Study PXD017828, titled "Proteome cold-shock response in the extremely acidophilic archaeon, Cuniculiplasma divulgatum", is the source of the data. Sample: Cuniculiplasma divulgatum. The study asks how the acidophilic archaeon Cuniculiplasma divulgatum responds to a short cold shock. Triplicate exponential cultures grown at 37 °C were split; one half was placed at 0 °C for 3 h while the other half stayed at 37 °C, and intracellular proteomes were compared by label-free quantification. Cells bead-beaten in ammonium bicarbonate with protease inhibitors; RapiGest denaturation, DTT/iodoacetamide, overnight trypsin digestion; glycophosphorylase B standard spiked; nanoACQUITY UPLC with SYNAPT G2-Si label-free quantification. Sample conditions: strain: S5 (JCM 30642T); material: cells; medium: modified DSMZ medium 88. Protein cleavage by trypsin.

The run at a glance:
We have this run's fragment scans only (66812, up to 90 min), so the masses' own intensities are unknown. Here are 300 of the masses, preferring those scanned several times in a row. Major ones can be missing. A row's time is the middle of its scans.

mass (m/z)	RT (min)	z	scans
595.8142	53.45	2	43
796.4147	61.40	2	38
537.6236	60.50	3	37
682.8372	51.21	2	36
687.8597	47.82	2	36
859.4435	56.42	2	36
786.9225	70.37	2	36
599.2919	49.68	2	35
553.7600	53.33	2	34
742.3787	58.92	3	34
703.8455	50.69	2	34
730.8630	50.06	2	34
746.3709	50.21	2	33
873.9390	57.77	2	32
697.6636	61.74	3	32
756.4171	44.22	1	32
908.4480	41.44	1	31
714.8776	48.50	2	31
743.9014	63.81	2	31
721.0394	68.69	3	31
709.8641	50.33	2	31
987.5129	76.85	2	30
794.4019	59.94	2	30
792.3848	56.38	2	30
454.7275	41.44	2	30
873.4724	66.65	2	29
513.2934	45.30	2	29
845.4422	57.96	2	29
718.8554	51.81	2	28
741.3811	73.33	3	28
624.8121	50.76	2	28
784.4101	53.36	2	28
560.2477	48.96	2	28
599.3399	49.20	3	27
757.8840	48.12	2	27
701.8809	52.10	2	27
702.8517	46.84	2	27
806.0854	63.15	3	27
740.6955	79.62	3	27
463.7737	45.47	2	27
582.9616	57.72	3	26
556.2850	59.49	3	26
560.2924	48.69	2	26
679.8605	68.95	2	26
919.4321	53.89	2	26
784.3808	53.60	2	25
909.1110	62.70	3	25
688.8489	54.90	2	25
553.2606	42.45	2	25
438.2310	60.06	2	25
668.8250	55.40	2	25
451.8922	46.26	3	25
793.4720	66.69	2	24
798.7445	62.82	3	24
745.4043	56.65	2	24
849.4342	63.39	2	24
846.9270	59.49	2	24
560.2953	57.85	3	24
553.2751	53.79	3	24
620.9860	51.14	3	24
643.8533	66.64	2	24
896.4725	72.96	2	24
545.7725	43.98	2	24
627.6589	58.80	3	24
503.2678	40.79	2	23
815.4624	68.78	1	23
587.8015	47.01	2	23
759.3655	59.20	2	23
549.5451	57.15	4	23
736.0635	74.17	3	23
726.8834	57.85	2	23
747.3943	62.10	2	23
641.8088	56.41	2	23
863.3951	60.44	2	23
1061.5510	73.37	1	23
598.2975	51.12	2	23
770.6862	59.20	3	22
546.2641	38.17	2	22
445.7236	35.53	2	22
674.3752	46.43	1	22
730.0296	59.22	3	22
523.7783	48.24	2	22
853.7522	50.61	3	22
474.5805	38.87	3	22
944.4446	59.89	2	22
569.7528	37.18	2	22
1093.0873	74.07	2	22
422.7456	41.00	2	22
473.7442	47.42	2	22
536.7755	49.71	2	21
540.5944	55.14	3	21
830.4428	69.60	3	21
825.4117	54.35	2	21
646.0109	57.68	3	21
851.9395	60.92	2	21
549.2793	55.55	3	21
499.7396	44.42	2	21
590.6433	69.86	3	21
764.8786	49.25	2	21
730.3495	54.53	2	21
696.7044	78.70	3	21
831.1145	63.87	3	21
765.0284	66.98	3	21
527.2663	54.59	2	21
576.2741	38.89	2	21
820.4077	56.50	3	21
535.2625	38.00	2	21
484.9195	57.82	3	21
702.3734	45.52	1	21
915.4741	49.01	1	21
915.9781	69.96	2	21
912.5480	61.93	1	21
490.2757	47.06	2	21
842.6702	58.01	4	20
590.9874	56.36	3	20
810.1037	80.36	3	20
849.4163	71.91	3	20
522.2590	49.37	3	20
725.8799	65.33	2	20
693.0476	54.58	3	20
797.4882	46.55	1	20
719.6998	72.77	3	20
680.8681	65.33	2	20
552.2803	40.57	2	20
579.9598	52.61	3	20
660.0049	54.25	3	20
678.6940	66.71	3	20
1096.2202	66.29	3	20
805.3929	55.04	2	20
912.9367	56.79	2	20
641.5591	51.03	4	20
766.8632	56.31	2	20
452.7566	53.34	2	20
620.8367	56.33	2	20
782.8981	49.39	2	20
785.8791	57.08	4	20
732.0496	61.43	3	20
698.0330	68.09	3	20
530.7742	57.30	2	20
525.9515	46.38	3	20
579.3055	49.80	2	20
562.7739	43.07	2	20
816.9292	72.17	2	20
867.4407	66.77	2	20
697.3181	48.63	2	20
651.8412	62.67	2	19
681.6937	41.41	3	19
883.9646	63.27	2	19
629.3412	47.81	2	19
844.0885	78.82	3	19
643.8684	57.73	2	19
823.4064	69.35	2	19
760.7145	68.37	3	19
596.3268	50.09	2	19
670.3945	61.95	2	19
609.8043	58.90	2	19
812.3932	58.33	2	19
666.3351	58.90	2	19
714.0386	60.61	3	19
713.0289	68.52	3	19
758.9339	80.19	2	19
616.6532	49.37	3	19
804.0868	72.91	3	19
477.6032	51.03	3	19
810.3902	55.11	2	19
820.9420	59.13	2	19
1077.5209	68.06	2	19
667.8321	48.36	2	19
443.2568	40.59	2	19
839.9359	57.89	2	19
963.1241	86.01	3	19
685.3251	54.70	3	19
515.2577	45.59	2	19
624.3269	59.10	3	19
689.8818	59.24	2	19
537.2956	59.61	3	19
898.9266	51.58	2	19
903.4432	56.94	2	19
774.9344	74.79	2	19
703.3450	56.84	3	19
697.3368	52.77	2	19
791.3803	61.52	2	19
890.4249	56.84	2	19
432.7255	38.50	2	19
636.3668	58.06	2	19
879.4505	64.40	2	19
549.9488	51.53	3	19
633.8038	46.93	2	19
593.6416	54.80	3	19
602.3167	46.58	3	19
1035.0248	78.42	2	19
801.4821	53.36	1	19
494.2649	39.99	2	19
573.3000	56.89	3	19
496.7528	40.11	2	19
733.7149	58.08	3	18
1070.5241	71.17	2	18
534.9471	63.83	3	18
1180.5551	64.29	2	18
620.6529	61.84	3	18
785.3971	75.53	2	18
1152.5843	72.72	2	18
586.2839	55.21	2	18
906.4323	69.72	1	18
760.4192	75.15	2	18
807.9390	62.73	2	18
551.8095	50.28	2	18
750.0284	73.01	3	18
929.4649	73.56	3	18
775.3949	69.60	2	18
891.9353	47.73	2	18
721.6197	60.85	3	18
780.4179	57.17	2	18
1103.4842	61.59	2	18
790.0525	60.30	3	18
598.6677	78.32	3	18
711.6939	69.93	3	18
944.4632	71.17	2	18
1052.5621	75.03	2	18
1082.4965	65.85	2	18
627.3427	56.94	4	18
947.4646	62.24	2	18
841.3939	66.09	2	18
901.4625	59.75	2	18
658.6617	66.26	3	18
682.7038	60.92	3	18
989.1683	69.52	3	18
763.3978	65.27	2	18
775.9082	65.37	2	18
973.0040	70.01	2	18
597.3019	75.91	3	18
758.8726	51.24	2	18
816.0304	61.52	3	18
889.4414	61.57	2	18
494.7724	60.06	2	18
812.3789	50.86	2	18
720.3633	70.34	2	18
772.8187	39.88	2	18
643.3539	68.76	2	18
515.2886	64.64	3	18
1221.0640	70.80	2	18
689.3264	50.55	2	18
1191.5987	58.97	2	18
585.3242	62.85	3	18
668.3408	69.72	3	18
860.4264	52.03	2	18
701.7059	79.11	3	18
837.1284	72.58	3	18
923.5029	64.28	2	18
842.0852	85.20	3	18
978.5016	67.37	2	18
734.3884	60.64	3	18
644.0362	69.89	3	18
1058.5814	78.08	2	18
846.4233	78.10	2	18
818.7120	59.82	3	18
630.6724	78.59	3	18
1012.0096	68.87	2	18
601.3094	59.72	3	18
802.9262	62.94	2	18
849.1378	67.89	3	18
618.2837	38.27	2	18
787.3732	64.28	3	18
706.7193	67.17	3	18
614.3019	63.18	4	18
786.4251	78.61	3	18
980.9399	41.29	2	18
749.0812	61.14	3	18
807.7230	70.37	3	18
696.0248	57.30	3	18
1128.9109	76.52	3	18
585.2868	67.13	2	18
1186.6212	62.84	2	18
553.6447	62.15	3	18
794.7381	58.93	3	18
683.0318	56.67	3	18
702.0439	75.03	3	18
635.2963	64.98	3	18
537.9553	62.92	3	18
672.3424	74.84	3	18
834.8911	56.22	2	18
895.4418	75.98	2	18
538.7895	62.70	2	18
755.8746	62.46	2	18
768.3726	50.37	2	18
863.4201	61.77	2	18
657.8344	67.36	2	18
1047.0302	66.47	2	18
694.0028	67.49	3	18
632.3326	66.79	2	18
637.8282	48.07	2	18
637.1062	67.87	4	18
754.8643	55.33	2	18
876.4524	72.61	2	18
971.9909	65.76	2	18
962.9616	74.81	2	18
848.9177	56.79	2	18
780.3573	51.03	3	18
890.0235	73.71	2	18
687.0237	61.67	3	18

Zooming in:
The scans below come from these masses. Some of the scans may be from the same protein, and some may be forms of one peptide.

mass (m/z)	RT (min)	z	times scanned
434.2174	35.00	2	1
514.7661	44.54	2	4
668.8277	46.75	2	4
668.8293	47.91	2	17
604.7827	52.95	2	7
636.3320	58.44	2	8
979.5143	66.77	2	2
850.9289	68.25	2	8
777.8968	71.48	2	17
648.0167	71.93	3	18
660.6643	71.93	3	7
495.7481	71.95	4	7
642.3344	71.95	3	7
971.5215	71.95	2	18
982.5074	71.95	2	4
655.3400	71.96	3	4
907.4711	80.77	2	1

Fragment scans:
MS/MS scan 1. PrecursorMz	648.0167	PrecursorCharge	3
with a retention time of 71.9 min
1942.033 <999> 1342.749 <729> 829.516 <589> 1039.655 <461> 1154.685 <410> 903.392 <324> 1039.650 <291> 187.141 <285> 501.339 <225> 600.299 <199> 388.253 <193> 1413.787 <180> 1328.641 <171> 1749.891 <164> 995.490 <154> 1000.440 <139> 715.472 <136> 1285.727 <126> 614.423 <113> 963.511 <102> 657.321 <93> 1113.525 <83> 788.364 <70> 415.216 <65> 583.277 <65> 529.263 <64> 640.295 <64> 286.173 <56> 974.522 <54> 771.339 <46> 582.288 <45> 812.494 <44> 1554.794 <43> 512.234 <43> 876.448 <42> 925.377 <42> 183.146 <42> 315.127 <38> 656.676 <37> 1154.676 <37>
Rank 1: TLAENAGMDPINTLIQLK [99%]
Fragment assignments:
- a2, 187.141
- b3, 286.173
- internal AEN, 315.127
- y3, 388.253
- b4, 415.216
- y4, 501.339
- b5-NH3, 512.234
- b5, 529.263
- b6-H2O, 582.288
- b6-NH3, 583.277
- b6, 600.299
- y5, 614.423
- b7-NH3, 640.295
- b7, 657.321
- y6, 715.472
- b8-NH3, 771.339
- b8, 788.364
- y7-NH3, 812.494
- y7, 829.516
- b9, 903.392
- b10, 1000.440
- y9, 1039.650
- b11, 1113.525
- y10, 1154.676
- y11, 1285.727
- y12, 1342.749
- y13, 1413.787
- b15, 1554.794
- precursor, 1942.033

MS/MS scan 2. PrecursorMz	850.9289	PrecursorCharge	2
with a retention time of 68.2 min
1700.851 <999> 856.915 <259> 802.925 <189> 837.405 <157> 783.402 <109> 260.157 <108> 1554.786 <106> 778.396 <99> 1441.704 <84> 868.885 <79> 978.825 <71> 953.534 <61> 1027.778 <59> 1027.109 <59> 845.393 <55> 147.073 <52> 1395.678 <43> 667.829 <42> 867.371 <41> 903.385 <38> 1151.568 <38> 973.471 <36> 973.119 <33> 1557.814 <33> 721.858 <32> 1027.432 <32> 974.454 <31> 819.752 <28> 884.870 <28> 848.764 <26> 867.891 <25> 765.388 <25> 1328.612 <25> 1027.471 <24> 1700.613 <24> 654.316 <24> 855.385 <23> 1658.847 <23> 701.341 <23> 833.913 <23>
Against scan 1, this peptide measures about 241.19 Da lighter. Recurring here: that scan's b9 and b15. Moved by the same mass: scan 1's y4 to 260.157 (y2 here).
Rank 1: TLAENAGMDPINTLIQ [70%]
Fragment assignments:
- y2, 260.157
- b9, 903.385
- b13, 1328.612
- b14, 1441.704
- b15, 1554.786
- precursor, 1700.851

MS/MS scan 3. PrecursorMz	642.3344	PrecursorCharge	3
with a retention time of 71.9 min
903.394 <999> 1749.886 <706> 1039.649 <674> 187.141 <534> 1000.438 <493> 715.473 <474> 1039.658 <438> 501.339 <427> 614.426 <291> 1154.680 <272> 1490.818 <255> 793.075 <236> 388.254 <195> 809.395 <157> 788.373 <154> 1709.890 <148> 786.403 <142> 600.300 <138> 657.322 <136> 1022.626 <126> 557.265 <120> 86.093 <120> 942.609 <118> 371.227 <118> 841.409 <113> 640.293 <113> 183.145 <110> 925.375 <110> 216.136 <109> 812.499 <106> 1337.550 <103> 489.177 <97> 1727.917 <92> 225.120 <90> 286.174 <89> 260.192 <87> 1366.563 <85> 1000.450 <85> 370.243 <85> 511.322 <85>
Compared with scan 1, the neutral mass is about 17.05 Da lighter. The peaks in common include that scan's b7, b8, b9, b10, y3, y4, y5 and y6. Moved by the same mass: that scan's y9 to 1022.626.
Rank 1: TLAENAGMDPIN(-17.03)TLIQLK [65%]
Fragment assignments:
- a2, 187.141
- y2, 260.192
- b3, 286.174
- y3-H2O, 370.243
- y3-NH3, 371.227
- y3, 388.254
- y4, 501.339
- b6, 600.300
- y5, 614.426
- b7-NH3, 640.293
- b7, 657.322
- y6, 715.473
- b8, 788.373
- y7, 812.499
- b9, 903.394
- b10, 1000.438
- y9, 1022.626

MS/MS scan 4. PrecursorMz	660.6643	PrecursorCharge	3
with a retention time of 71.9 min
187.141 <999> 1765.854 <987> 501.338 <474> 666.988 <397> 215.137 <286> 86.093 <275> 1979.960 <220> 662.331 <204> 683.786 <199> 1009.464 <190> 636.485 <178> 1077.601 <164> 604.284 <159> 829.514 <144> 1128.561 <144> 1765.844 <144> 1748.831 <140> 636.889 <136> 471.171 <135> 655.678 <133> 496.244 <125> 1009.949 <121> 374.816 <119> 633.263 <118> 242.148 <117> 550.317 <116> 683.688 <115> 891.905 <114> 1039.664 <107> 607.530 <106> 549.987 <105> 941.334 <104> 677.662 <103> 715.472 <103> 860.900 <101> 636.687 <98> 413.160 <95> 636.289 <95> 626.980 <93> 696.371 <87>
Rank 1: TLAENAGMDPINTLIQLK with a calcium ion in place of two protons (+37.947 Da) (unlocalised) [40%]
Fragment assignments:
- a2, 187.141
- b2, 215.137
- y4, 501.338
- y17+++, 626.980
- y11++, 662.331
- y6, 715.472
- y7, 829.514
- b9, 941.334
- y9, 1039.664
- y16-NH3, 1748.831
- y16, 1765.844

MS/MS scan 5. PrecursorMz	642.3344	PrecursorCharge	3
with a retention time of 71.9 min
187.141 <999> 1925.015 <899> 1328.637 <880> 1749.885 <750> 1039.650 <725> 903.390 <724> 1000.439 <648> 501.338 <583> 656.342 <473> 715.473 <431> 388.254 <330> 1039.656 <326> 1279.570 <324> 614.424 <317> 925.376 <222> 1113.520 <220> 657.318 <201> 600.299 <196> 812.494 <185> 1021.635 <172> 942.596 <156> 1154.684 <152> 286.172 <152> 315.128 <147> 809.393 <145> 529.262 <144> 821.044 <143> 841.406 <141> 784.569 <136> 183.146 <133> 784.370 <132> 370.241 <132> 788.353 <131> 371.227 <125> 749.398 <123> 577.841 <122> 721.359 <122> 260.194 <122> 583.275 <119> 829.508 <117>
Rank 1: not identified

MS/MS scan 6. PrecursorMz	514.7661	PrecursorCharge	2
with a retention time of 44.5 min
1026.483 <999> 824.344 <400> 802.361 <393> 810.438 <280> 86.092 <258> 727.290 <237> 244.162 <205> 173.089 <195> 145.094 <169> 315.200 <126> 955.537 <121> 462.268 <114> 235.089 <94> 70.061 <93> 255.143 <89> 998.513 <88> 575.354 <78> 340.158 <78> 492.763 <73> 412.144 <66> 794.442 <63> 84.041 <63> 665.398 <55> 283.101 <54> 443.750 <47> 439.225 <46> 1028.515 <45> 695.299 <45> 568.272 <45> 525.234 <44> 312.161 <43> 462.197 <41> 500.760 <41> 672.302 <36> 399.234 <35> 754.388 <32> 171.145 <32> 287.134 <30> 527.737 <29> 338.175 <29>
Rank 1: ILPGGGAVESE [50%]
Fragment assignments:
- y2, 235.089
- b8, 665.398
- b9, 794.442
- y9, 802.361

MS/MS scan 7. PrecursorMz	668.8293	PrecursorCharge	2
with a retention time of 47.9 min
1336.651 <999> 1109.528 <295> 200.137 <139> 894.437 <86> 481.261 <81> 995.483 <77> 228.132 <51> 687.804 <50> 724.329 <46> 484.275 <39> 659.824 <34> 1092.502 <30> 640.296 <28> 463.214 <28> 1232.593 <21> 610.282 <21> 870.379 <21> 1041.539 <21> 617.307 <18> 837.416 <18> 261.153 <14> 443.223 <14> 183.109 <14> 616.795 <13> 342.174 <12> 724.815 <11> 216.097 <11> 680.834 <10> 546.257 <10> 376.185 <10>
Rank 1: NINTGINFSDNK [99%]
Fragment assignments:
- a2, 200.137
- b2, 228.132
- y2, 261.153
- b3, 342.174
- y3, 376.185
- b4, 443.223
- y4, 463.214
- y10-H2O++, 546.257
- y5, 610.282
- precursor-H2O++, 659.824
- y6, 724.329
- y7, 837.416
- y8, 894.437
- y9, 995.483
- y10-NH3, 1092.502
- y10, 1109.528
- precursor, 1336.651

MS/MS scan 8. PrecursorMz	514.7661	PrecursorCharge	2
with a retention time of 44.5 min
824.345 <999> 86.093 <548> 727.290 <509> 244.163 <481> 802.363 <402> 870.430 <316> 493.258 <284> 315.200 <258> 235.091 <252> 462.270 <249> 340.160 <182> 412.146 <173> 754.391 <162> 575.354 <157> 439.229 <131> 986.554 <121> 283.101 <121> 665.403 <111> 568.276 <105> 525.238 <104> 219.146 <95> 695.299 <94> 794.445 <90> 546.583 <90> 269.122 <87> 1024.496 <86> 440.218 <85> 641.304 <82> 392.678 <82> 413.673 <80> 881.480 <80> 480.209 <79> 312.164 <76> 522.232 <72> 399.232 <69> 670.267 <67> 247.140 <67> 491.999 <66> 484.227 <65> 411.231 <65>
Rank 1: ILPGGGAVESE [70%]
Fragment assignments:
- y2, 235.091
- b8, 665.403
- b9, 794.445
- y9, 802.363
- b10, 881.480

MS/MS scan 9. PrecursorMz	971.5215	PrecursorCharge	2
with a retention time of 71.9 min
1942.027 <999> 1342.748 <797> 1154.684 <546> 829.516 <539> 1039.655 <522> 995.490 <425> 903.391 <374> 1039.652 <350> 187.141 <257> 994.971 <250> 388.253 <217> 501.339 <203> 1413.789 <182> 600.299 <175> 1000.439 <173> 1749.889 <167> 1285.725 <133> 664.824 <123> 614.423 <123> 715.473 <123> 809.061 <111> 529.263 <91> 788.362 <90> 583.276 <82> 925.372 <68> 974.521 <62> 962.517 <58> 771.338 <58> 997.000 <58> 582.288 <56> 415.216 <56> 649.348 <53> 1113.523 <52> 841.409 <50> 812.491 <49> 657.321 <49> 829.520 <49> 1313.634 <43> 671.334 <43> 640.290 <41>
Same neutral mass as scan 1, in a different charge state and at about the same time. Recurring here: scan 1's y5, y6, y7, y9, y10, y11, y12 and y13.
Rank 1: TLAENAGMDPINTLIQLK [99%]
Fragment assignments:
- a2, 187.141
- y3, 388.253
- b4, 415.216
- y4, 501.339
- b5, 529.263
- b6-H2O, 582.288
- b6-NH3, 583.276
- b6, 600.299
- y5, 614.423
- b7-NH3, 640.290
- b7, 657.321
- y6, 715.473
- b8-NH3, 771.338
- b8, 788.362
- y7-NH3, 812.491
- y7, 829.516
- b9, 903.391
- precursor-H2O++, 962.517
- b10, 1000.439
- y9, 1039.652
- b11, 1113.523
- y10, 1154.684
- y11, 1285.725
- y12, 1342.748
- y13, 1413.789
- precursor, 1942.027

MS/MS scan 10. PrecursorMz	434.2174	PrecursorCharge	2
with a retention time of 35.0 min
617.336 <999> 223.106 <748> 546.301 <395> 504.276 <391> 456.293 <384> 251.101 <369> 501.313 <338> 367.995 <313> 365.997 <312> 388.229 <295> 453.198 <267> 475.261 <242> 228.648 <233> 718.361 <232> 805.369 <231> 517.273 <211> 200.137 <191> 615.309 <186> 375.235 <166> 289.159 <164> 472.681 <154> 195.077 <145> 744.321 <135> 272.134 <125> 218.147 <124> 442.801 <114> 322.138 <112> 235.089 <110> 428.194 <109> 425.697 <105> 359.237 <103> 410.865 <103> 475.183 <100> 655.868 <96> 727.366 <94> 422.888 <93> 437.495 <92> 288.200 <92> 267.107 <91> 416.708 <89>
Rank 1: SYAASVGGR [99%]
Fragment assignments:
- a2, 223.106
- b2, 251.101
- y3-NH3, 272.134
- y3, 289.159
- b3, 322.138
- y4, 388.229
- y5, 475.261
- y6, 546.301
- y7, 617.336

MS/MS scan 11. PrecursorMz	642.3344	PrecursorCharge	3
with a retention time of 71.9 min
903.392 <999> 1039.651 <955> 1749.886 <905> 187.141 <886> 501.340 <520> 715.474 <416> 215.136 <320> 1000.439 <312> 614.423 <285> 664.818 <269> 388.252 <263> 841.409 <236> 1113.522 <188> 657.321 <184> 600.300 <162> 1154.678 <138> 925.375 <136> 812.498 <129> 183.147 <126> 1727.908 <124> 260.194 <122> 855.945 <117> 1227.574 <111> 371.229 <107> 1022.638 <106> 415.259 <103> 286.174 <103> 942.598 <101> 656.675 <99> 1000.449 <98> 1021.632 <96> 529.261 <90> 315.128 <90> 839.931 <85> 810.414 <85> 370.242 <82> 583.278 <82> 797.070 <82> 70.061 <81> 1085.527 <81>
Rank 1: unknown

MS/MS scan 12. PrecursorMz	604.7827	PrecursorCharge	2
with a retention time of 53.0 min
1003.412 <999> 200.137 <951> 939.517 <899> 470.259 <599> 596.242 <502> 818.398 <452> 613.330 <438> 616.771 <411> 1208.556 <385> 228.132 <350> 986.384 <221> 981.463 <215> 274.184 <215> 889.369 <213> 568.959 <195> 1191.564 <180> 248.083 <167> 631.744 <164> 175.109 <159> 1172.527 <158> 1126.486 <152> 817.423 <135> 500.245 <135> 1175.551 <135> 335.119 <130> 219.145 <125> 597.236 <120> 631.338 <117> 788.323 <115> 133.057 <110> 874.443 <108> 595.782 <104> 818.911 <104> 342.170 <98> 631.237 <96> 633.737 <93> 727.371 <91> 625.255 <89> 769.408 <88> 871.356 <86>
Rank 1: NINTGINFSDN [99%]
Fragment assignments:
- a2, 200.137
- b2, 228.132
- y2, 248.083
- y3, 335.119
- b5, 500.245
- precursor-H2O++, 595.782
- b6, 613.330
- b7, 727.371
- b8, 874.443
- precursor, 1208.556

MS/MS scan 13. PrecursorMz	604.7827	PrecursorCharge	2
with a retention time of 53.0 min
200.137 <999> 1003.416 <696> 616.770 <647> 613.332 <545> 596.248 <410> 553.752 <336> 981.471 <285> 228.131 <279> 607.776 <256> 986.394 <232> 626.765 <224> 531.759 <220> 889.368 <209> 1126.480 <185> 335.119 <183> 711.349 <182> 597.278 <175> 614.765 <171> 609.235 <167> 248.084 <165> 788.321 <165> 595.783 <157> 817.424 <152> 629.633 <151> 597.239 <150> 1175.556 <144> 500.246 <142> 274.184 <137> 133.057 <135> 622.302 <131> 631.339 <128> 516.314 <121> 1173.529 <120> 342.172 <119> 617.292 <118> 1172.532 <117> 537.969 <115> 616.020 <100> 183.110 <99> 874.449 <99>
The same precursor as scan 12 and at about the same time. The peaks in common include that scan's b2, b5, b6, b8, y2 and y3.
Rank 1: NINTGINFSDN [99%]
Fragment assignments:
- a2, 200.137
- b2, 228.131
- y2, 248.084
- y3, 335.119
- b3, 342.172
- b5, 500.246
- precursor-H2O++, 595.783
- b6, 613.332
- b8, 874.449

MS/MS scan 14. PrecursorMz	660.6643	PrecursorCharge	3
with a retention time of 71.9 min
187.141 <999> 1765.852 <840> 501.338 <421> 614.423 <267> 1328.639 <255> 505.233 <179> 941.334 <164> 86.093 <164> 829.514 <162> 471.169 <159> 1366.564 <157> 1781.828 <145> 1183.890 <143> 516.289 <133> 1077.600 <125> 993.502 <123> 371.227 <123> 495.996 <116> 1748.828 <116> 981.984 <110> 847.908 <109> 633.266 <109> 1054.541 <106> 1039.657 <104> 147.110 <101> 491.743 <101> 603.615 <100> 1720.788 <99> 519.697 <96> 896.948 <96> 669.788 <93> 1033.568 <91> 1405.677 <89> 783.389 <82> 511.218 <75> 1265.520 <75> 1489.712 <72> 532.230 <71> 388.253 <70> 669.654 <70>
Compared with scan 9, the neutral mass is about 37.94 Da heavier. Shared peaks include scan 9's y3, y4, y5, y7 and y9. Moved by the same mass: that scan's b9 to 941.334.
Rank 1: TLAENAGMDPINTLIQLK with a calcium ion in place of two protons (+37.947 Da) (unlocalised) [90%]
Fragment assignments:
- y1, 147.110
- a2, 187.141
- y3-NH3, 371.227
- y3, 388.253
- y4, 501.338
- y5, 614.423
- y14++, 783.389
- y7, 829.514
- y15++, 847.908
- b9, 941.334
- y9, 1039.657
- b12, 1265.520
- b13, 1366.564
- b16, 1720.788
- y16-NH3, 1748.828
- y16, 1765.852

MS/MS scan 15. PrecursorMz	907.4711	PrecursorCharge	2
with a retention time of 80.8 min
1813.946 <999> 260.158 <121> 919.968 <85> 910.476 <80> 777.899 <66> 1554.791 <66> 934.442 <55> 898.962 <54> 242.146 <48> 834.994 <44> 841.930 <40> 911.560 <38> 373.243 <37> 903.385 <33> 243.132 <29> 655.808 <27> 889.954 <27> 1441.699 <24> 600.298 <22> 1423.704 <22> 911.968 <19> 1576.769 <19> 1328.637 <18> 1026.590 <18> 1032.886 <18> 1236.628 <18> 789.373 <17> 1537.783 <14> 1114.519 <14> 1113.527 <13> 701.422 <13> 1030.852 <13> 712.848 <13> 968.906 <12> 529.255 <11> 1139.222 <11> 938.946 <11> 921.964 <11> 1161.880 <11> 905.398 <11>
Compared with scan 1, the neutral mass is about 128.10 Da lighter. Shared peaks include that scan's b5, b6, b9, b11 and b15. Moved by the same mass: that scan's y3 to 260.158 (y2 here), y4 to 373.243 (y3 here), y7 to 701.422 (y6 here), y9 to 911.560 (y8 here), y10 to 1026.590 (y9 here).
Rank 1: TLAENAGMDPINTLIQL [99%]
Fragment assignments:
- y2-NH3, 243.132
- y2, 260.158
- y3, 373.243
- b5, 529.255
- b6, 600.298
- y6, 701.422
- precursor-NH3++, 898.962
- b9, 903.385
- y8, 911.560
- y9, 1026.590
- b11, 1113.527
- b13, 1328.637
- b14-H2O, 1423.704
- b14, 1441.699
- b15-NH3, 1537.783
- b15, 1554.791
- precursor, 1813.946

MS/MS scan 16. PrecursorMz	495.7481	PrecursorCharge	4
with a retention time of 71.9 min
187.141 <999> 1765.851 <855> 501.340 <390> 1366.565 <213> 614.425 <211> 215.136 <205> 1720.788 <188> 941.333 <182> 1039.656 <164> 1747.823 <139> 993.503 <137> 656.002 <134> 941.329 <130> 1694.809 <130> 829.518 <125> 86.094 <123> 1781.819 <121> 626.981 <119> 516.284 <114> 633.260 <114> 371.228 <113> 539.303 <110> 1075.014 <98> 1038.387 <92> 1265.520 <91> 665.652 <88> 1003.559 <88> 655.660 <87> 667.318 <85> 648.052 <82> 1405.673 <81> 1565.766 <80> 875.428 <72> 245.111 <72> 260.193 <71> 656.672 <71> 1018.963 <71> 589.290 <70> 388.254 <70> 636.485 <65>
Same neutral mass as scan 14, in a different charge state and at about the same time. Recurring here: that scan's b13, b16, y3, y4, y5, y7, y9 and y16.
Rank 1: TLAENAGMDPINTLIQLK + a calcium ion in place of two protons (+37.947 Da) (site open) [90%]
Fragment assignments:
- imm. L/I, 86.094
- a2, 187.141
- b2, 215.136
- y2, 260.193
- y3-NH3, 371.228
- y3, 388.254
- y4, 501.340
- y5, 614.425
- y7, 829.518
- b9, 941.333
- b10, 1038.387
- y9, 1039.656
- b12, 1265.520
- b13, 1366.565
- y14, 1565.766
- y15, 1694.809
- b16, 1720.788
- y16-H2O, 1747.823
- y16, 1765.851

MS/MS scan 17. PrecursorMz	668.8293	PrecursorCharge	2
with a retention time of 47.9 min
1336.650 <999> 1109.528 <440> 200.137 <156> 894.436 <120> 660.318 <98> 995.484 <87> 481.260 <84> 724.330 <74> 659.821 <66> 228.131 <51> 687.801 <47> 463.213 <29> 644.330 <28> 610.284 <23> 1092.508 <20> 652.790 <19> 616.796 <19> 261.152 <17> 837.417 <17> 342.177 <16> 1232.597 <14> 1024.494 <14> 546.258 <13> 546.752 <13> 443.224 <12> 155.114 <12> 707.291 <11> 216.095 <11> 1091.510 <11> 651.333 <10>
Same precursor as scan 7 and at about the same time. Shared peaks include scan 7's y2, y4, y5, y6, y7, y8, y9 and y10.
Rank 1: NINTGINFSDNK [99%]
Fragment assignments:
- a2, 200.137
- b2, 228.131
- y2, 261.152
- b3, 342.177
- b4, 443.224
- y4, 463.213
- y10-H2O++, 546.258
- y10-NH3++, 546.752
- y5, 610.284
- precursor-H2O++, 659.821
- precursor-NH3++, 660.318
- y6-NH3, 707.291
- y6, 724.330
- y7, 837.417
- y8, 894.436
- y9, 995.484
- y10-H2O, 1091.510
- y10-NH3, 1092.508
- y10, 1109.528
- precursor, 1336.650

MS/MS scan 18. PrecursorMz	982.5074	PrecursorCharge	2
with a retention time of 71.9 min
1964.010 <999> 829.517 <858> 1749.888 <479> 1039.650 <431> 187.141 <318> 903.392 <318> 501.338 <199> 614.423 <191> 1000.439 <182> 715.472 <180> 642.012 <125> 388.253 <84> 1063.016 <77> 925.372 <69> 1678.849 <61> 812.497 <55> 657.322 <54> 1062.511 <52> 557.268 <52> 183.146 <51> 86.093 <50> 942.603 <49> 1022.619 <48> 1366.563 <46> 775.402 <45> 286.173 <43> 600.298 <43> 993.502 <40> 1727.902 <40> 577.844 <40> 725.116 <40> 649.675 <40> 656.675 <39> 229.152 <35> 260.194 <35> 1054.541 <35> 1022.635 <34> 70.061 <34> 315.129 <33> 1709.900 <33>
Relative to scan 9, the neutral mass is about 21.97 Da heavier. Shared peaks include scan 9's b6, b7, y3, y4, y5, y6, y7 and y9. Moved by the same mass: scan 9's b9 to 925.372.
Rank 1: TLAENAGMDPINTLIQLK and a sodium ion in place of a proton (+21.982 Da), position not fixed by the fragments [90%]
Fragment assignments:
- a2, 187.141
- y2, 260.194
- b3, 286.173
- internal AEN, 315.129
- y3, 388.253
- y4, 501.338
- b6, 600.298
- y5, 614.423
- b7, 657.322
- y6, 715.472
- y14++, 775.402
- y7-NH3, 812.497
- y7, 829.517
- b9, 925.372
- y8, 942.603
- y9-NH3, 1022.619
- y9, 1039.650
- y15, 1678.849
- y16, 1749.888
- precursor, 1964.010

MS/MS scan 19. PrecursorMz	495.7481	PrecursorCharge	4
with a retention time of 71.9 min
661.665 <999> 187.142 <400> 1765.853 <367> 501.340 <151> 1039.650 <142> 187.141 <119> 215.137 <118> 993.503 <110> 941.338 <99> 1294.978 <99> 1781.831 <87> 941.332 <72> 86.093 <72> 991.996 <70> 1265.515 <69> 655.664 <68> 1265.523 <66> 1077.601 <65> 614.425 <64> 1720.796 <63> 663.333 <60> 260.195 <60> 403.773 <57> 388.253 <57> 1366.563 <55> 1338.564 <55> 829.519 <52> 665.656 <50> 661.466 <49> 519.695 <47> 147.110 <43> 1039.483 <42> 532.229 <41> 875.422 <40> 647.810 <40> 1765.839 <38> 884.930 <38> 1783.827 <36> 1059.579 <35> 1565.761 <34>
Same precursor as scan 16 and at about the same time. Shared peaks include scan 16's y2, y3, y4, y5, y7, y9, y14 and y16.
Rank 1: TLAENAGMDPINTLIQLK + a calcium ion in place of two protons (+37.947 Da) (site open) [90%]
Fragment assignments:
- y1, 147.110
- a2, 187.142
- b2, 215.137
- y2, 260.195
- y3, 388.253
- y4, 501.340
- y5, 614.425
- y7, 829.519
- b9, 941.332
- y9, 1039.650
- b12, 1265.515
- a13, 1338.564
- b13, 1366.563
- y14, 1565.761
- b16, 1720.796
- y16, 1765.853

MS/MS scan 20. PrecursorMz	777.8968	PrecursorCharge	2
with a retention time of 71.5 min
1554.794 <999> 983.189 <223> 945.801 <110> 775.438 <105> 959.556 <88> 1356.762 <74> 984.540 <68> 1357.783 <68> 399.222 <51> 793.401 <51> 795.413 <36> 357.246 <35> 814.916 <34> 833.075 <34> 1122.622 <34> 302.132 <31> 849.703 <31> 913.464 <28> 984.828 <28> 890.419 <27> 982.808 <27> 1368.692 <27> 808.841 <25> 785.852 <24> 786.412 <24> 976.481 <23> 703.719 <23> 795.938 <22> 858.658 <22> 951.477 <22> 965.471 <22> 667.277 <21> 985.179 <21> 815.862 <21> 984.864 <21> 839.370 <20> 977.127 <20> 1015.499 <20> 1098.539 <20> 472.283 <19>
Rank 1: VSDMYAIGVFDPLK [90%]
Fragment assignments:
- b3, 302.132
- y3, 357.246
- y4, 472.283
- b6, 667.277
- y7, 775.438
- y9, 959.556
- y10, 1122.622
- y12, 1368.692
- precursor, 1554.794

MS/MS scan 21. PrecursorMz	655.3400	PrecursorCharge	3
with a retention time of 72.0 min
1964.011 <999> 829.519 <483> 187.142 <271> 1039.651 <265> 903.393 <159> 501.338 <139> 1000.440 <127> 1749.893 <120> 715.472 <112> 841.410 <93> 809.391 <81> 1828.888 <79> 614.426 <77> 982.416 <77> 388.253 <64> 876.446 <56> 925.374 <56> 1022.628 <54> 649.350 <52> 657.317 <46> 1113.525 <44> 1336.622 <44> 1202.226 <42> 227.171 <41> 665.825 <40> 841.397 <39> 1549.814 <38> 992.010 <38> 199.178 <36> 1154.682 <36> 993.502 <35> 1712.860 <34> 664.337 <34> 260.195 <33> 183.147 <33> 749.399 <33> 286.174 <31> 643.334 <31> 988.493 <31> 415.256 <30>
Same neutral mass as scan 18, at another charge and at about the same time. Shared peaks include scan 18's y2, y3, y4, y5, y6, y7, y9 and y16.
Rank 1: TLAENAGMDPINTLIQLK plus a sodium ion in place of a proton (+21.982 Da), site not determined [90%]
Fragment assignments:
- a2, 187.142
- y2, 260.195
- b3, 286.174
- y3, 388.253
- y7++, 415.256
- y4, 501.338
- y5, 614.426
- precursor-H2O+++, 649.350
- b7, 657.317
- y6, 715.472
- y7, 829.519
- b9, 925.374
- y9-NH3, 1022.628
- y9, 1039.651
- y14, 1549.814
- y16, 1749.893
- precursor, 1964.011

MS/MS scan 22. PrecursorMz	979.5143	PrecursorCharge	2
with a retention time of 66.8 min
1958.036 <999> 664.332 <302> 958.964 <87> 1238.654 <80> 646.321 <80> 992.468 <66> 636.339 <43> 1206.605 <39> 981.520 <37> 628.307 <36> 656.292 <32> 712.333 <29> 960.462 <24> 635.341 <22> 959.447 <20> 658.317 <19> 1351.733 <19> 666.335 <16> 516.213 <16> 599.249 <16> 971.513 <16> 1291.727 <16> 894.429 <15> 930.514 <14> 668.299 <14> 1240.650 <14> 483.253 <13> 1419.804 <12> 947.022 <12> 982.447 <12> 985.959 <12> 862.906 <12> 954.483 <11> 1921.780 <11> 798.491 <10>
Rank 1: TLAENAGM(+15.99)DPINTLIQLK [60%]
Fragment assignments:
- precursor, 1958.036

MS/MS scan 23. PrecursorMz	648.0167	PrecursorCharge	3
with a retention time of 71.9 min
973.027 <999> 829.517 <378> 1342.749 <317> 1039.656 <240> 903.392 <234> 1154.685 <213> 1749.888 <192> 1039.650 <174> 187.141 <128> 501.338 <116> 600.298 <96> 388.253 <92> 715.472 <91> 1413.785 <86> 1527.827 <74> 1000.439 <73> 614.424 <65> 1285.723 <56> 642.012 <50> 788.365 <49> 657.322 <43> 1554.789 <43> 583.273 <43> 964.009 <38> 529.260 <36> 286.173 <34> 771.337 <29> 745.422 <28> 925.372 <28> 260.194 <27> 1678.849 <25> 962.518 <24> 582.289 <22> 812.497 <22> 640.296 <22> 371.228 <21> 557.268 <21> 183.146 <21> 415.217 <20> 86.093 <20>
Same precursor as scan 1 and at about the same time. The peaks in common include that scan's y5, y6, y7, y9, y10, y11, y12 and y13.
Rank 1: TLAENAGMDPINTLIQLK [99%]
Fragment assignments:
- a2, 187.141
- y2, 260.194
- b3, 286.173
- y3-NH3, 371.228
- y3, 388.253
- b4, 415.217
- y4, 501.338
- b5, 529.260
- b6-H2O, 582.289
- b6-NH3, 583.273
- b6, 600.298
- y5, 614.424
- b7-NH3, 640.296
- precursor-H2O+++, 642.012
- b7, 657.322
- y6, 715.472
- b8-NH3, 771.337
- b8, 788.365
- y7-NH3, 812.497
- y7, 829.517
- b9, 903.392
- b10, 1000.439
- y9, 1039.650
- y10, 1154.685
- y11, 1285.723
- y12, 1342.749
- y13, 1413.785
- y14, 1527.827
- b15, 1554.789

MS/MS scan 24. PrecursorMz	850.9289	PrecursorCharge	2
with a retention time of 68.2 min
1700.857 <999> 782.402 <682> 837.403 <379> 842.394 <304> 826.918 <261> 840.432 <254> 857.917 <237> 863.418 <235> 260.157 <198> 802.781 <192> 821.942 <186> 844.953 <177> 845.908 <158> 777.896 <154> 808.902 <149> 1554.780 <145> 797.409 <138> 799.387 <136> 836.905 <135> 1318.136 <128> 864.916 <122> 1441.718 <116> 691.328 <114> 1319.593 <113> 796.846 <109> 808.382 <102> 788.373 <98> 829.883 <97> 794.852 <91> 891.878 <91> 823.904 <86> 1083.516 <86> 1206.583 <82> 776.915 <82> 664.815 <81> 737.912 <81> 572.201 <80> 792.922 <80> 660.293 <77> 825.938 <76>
Compared with scan 15, this peptide measures about 113.08 Da lighter. Shared peaks include scan 15's b14 and b15. Moved by the same mass: scan 15's y3 to 260.157 (y2 here).
Rank 1: TLAENAGMDPINTLIQ [60%]
Fragment assignments:
- y2, 260.157
- b8, 788.373
- b14, 1441.718
- b15, 1554.780
- precursor, 1700.857

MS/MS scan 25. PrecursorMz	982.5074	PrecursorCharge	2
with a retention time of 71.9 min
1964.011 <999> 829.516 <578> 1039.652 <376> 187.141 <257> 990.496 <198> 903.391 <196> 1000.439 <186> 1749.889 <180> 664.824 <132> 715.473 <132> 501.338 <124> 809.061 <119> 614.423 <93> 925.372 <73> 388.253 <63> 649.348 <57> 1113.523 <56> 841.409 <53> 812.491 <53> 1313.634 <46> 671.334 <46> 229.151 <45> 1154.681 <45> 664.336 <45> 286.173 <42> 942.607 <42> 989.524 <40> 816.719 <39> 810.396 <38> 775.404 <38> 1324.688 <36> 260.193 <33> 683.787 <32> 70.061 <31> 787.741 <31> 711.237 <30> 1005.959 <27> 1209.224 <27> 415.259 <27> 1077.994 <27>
The same precursor as scan 18 and at about the same time. Recurring here: scan 18's y4, y5, y6, y7, y8, y9, y14++ and y16.
Rank 1: TLAENAGMDPINTLIQLK with a sodium ion in place of a proton (+21.982 Da) (unlocalised) [90%]
Fragment assignments:
- a2, 187.141
- y2, 260.193
- b3, 286.173
- y3, 388.253
- y4, 501.338
- y5, 614.423
- y6, 715.473
- y14++, 775.404
- y7-NH3, 812.491
- y7, 829.516
- b9, 925.372
- y8, 942.607
- y9, 1039.652
- y16, 1749.889
- precursor, 1964.011

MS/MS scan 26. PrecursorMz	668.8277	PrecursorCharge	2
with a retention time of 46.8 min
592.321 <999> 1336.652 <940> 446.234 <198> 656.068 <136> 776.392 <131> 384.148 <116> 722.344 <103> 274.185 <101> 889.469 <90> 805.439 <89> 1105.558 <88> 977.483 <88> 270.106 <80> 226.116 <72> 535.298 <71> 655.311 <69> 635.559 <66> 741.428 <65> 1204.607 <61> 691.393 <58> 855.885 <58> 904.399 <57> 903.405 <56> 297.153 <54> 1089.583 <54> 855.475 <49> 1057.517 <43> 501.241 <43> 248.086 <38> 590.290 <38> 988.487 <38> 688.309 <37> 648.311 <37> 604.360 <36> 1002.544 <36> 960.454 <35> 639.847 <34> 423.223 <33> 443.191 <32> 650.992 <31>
Against scan 12, this peptide measures about 128.09 Da heavier. Shared peaks include that scan's y2. Moved by the same mass: scan 12's b6 to 741.428 (b7 here), b7 to 855.475 (b8 here), b8 to 1002.544 (b9 here).
Rank 1: KNINTGINFSDN [85%]
Fragment assignments:
- b2-NH3, 226.116
- y2, 248.086
- b7, 741.428
- b8, 855.475
- b9, 1002.544
- b10, 1089.583
- b11, 1204.607
- precursor, 1336.652

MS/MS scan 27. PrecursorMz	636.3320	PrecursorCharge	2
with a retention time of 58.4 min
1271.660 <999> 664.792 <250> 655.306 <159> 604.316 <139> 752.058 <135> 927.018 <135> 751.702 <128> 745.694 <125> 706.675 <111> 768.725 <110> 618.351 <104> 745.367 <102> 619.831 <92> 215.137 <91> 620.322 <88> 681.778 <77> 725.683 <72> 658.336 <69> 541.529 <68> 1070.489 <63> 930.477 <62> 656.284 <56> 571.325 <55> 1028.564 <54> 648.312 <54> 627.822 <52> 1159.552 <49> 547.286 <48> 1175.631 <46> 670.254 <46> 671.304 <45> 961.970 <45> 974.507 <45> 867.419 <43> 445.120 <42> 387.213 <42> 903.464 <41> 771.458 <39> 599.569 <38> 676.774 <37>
Rank 1: PGGGAVESELSLR [55%]
Fragment assignments:
- precursor-NH3++, 627.822
- b8, 655.306
- precursor, 1271.660

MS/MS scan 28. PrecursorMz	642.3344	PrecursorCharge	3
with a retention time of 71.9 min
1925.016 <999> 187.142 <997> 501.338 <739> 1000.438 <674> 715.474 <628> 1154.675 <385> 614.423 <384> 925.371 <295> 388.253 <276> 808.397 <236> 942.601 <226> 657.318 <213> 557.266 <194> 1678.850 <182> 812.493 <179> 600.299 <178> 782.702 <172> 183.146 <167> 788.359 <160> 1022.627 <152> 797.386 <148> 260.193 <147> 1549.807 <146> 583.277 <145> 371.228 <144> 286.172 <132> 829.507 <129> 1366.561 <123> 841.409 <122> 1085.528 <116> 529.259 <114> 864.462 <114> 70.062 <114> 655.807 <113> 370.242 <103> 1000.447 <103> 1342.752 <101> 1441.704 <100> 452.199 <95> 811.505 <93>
Rank 1: no confident match

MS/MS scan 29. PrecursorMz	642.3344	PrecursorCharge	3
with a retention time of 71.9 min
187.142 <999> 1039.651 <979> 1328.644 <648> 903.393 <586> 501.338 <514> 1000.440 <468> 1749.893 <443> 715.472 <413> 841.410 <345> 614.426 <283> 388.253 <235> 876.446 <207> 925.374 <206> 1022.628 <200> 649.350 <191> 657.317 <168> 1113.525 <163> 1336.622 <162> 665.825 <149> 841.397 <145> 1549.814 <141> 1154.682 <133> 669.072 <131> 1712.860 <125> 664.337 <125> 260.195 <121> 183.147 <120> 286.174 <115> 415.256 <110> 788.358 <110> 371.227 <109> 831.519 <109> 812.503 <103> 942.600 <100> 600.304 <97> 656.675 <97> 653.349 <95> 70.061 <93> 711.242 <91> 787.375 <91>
Rank 1: no reliable match

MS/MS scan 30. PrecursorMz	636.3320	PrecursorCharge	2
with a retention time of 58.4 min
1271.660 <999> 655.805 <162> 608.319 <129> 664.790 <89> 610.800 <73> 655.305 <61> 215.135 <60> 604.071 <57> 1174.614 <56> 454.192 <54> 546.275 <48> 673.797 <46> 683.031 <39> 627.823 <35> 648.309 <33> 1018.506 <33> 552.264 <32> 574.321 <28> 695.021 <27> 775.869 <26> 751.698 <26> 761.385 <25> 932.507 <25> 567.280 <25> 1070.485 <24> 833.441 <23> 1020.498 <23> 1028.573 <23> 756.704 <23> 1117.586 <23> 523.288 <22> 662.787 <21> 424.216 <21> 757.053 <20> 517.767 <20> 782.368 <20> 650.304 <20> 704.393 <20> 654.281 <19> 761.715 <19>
Rank 1: PGGGAVESELSLR [90%]
Fragment assignments:
- precursor-NH3++, 627.823
- b8, 655.305
- y6, 704.393
- y7, 833.441
- y8, 932.507
- y11, 1117.586
- y12, 1174.614
- precursor, 1271.660

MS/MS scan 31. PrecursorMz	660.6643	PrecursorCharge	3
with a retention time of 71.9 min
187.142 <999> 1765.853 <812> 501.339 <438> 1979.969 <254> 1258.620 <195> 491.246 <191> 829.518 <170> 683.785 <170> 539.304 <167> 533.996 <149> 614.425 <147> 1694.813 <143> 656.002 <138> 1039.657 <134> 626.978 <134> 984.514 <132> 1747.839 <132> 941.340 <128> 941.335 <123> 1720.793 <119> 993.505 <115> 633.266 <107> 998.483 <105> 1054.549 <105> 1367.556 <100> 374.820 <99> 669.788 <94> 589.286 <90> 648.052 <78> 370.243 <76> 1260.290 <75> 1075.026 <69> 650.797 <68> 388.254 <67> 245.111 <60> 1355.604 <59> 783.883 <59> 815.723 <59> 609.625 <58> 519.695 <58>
Rank 1: TLAENAGMDPINTLIQLK and a potassium ion in place of a proton (+37.956 Da), position not fixed by the fragments [40%]
Fragment assignments:
- a2, 187.142
- y3-H2O, 370.243
- y3, 388.254
- y4, 501.339
- y16+++, 589.286
- y5, 614.425
- y7, 829.518
- b9, 941.340
- y9, 1039.657
- y15, 1694.813
- b16, 1720.793
- y16-H2O, 1747.839
- y16, 1765.853

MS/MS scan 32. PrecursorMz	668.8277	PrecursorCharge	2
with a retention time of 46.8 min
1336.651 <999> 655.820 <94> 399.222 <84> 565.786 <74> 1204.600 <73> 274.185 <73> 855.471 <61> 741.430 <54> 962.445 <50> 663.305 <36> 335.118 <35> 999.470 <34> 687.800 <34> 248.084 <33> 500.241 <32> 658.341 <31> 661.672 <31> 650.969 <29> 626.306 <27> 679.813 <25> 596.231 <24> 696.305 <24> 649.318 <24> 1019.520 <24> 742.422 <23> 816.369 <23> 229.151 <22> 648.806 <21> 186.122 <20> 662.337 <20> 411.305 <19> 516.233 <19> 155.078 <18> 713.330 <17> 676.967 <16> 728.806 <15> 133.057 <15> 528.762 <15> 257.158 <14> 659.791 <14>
Same precursor as scan 26 and at about the same time. Shared peaks include scan 26's b7, b8, b11 and y2.
Rank 1: KNINTGINFSDN [80%]
Fragment assignments:
- y2, 248.084
- y3, 335.118
- y5, 596.231
- b7, 741.430
- b8, 855.471
- b11, 1204.600
- precursor, 1336.651

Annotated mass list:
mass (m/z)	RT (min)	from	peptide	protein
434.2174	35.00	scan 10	SYAASVGGR	Thermosome subunit alpha (A0A1N5VEY8)
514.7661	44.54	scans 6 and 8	ILPGGGAVESE (uncertain)	Thermosome subunit alpha (A0A1N5VEY8), if the peptide is right
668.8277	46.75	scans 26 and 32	KNINTGINFSDN	Thermosome subunit alpha (A0A1N5VEY8)
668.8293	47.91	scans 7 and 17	NINTGINFSDNK	Thermosome subunit alpha (A0A1N5VEY8)
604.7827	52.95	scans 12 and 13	NINTGINFSDN	Thermosome subunit alpha (A0A1N5VEY8)
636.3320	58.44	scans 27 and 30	PGGGAVESELSLR	Thermosome subunit alpha (A0A1N5VEY8)
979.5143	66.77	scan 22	TLAENAGM(+15.99)DPINTLIQLK (uncertain)	Thermosome subunit alpha (A0A1N5VEY8), if the peptide is right
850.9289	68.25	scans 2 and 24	TLAENAGMDPINTLIQ (uncertain)	Thermosome subunit alpha (A0A1N5VEY8), if the peptide is right
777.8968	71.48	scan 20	VSDMYAIGVFDPLK	Thermosome subunit alpha (A0A1N5VEY8)
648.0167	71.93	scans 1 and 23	TLAENAGMDPINTLIQLK	Thermosome subunit alpha (A0A1N5VEY8)
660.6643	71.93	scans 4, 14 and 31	TLAENAGMDPINTLIQLK with a calcium ion in place of two protons (+37.947 Da); the site is not settled	Thermosome subunit alpha (A0A1N5VEY8)
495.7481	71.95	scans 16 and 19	TLAENAGMDPINTLIQLK + a calcium ion in place of two protons (+37.947 Da) (site open)	Thermosome subunit alpha (A0A1N5VEY8)
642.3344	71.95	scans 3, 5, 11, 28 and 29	TLAENAGMDPIN(-17.03)TLIQLK (uncertain)	Thermosome subunit alpha (A0A1N5VEY8), if the peptide is right
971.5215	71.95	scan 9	TLAENAGMDPINTLIQLK	Thermosome subunit alpha (A0A1N5VEY8)
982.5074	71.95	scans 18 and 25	TLAENAGMDPINTLIQLK plus a sodium ion in place of a proton (+21.982 Da), site not determined	Thermosome subunit alpha (A0A1N5VEY8)
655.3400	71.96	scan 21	TLAENAGMDPINTLIQLK with a sodium ion in place of a proton (+21.982 Da); the site is not settled	Thermosome subunit alpha (A0A1N5VEY8)
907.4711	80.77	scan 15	TLAENAGMDPINTLIQL	Thermosome subunit alpha (A0A1N5VEY8)

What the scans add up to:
- Scans 1, 7, 9, 10, 12, 13, 14, 15, 16, 17, 18, 19, 20, 21, 23, 25, 26 and 30: 8 peptides of Thermosome subunit alpha (CPM_1359, A0A1N5VEY8). These scans cover residues 406-418, 421-429, 447-464 and 470-496 of its 546 residues. Scans 2, 3, 4, 6, 8, 22, 24, 27, 31 and 32 may belong here too.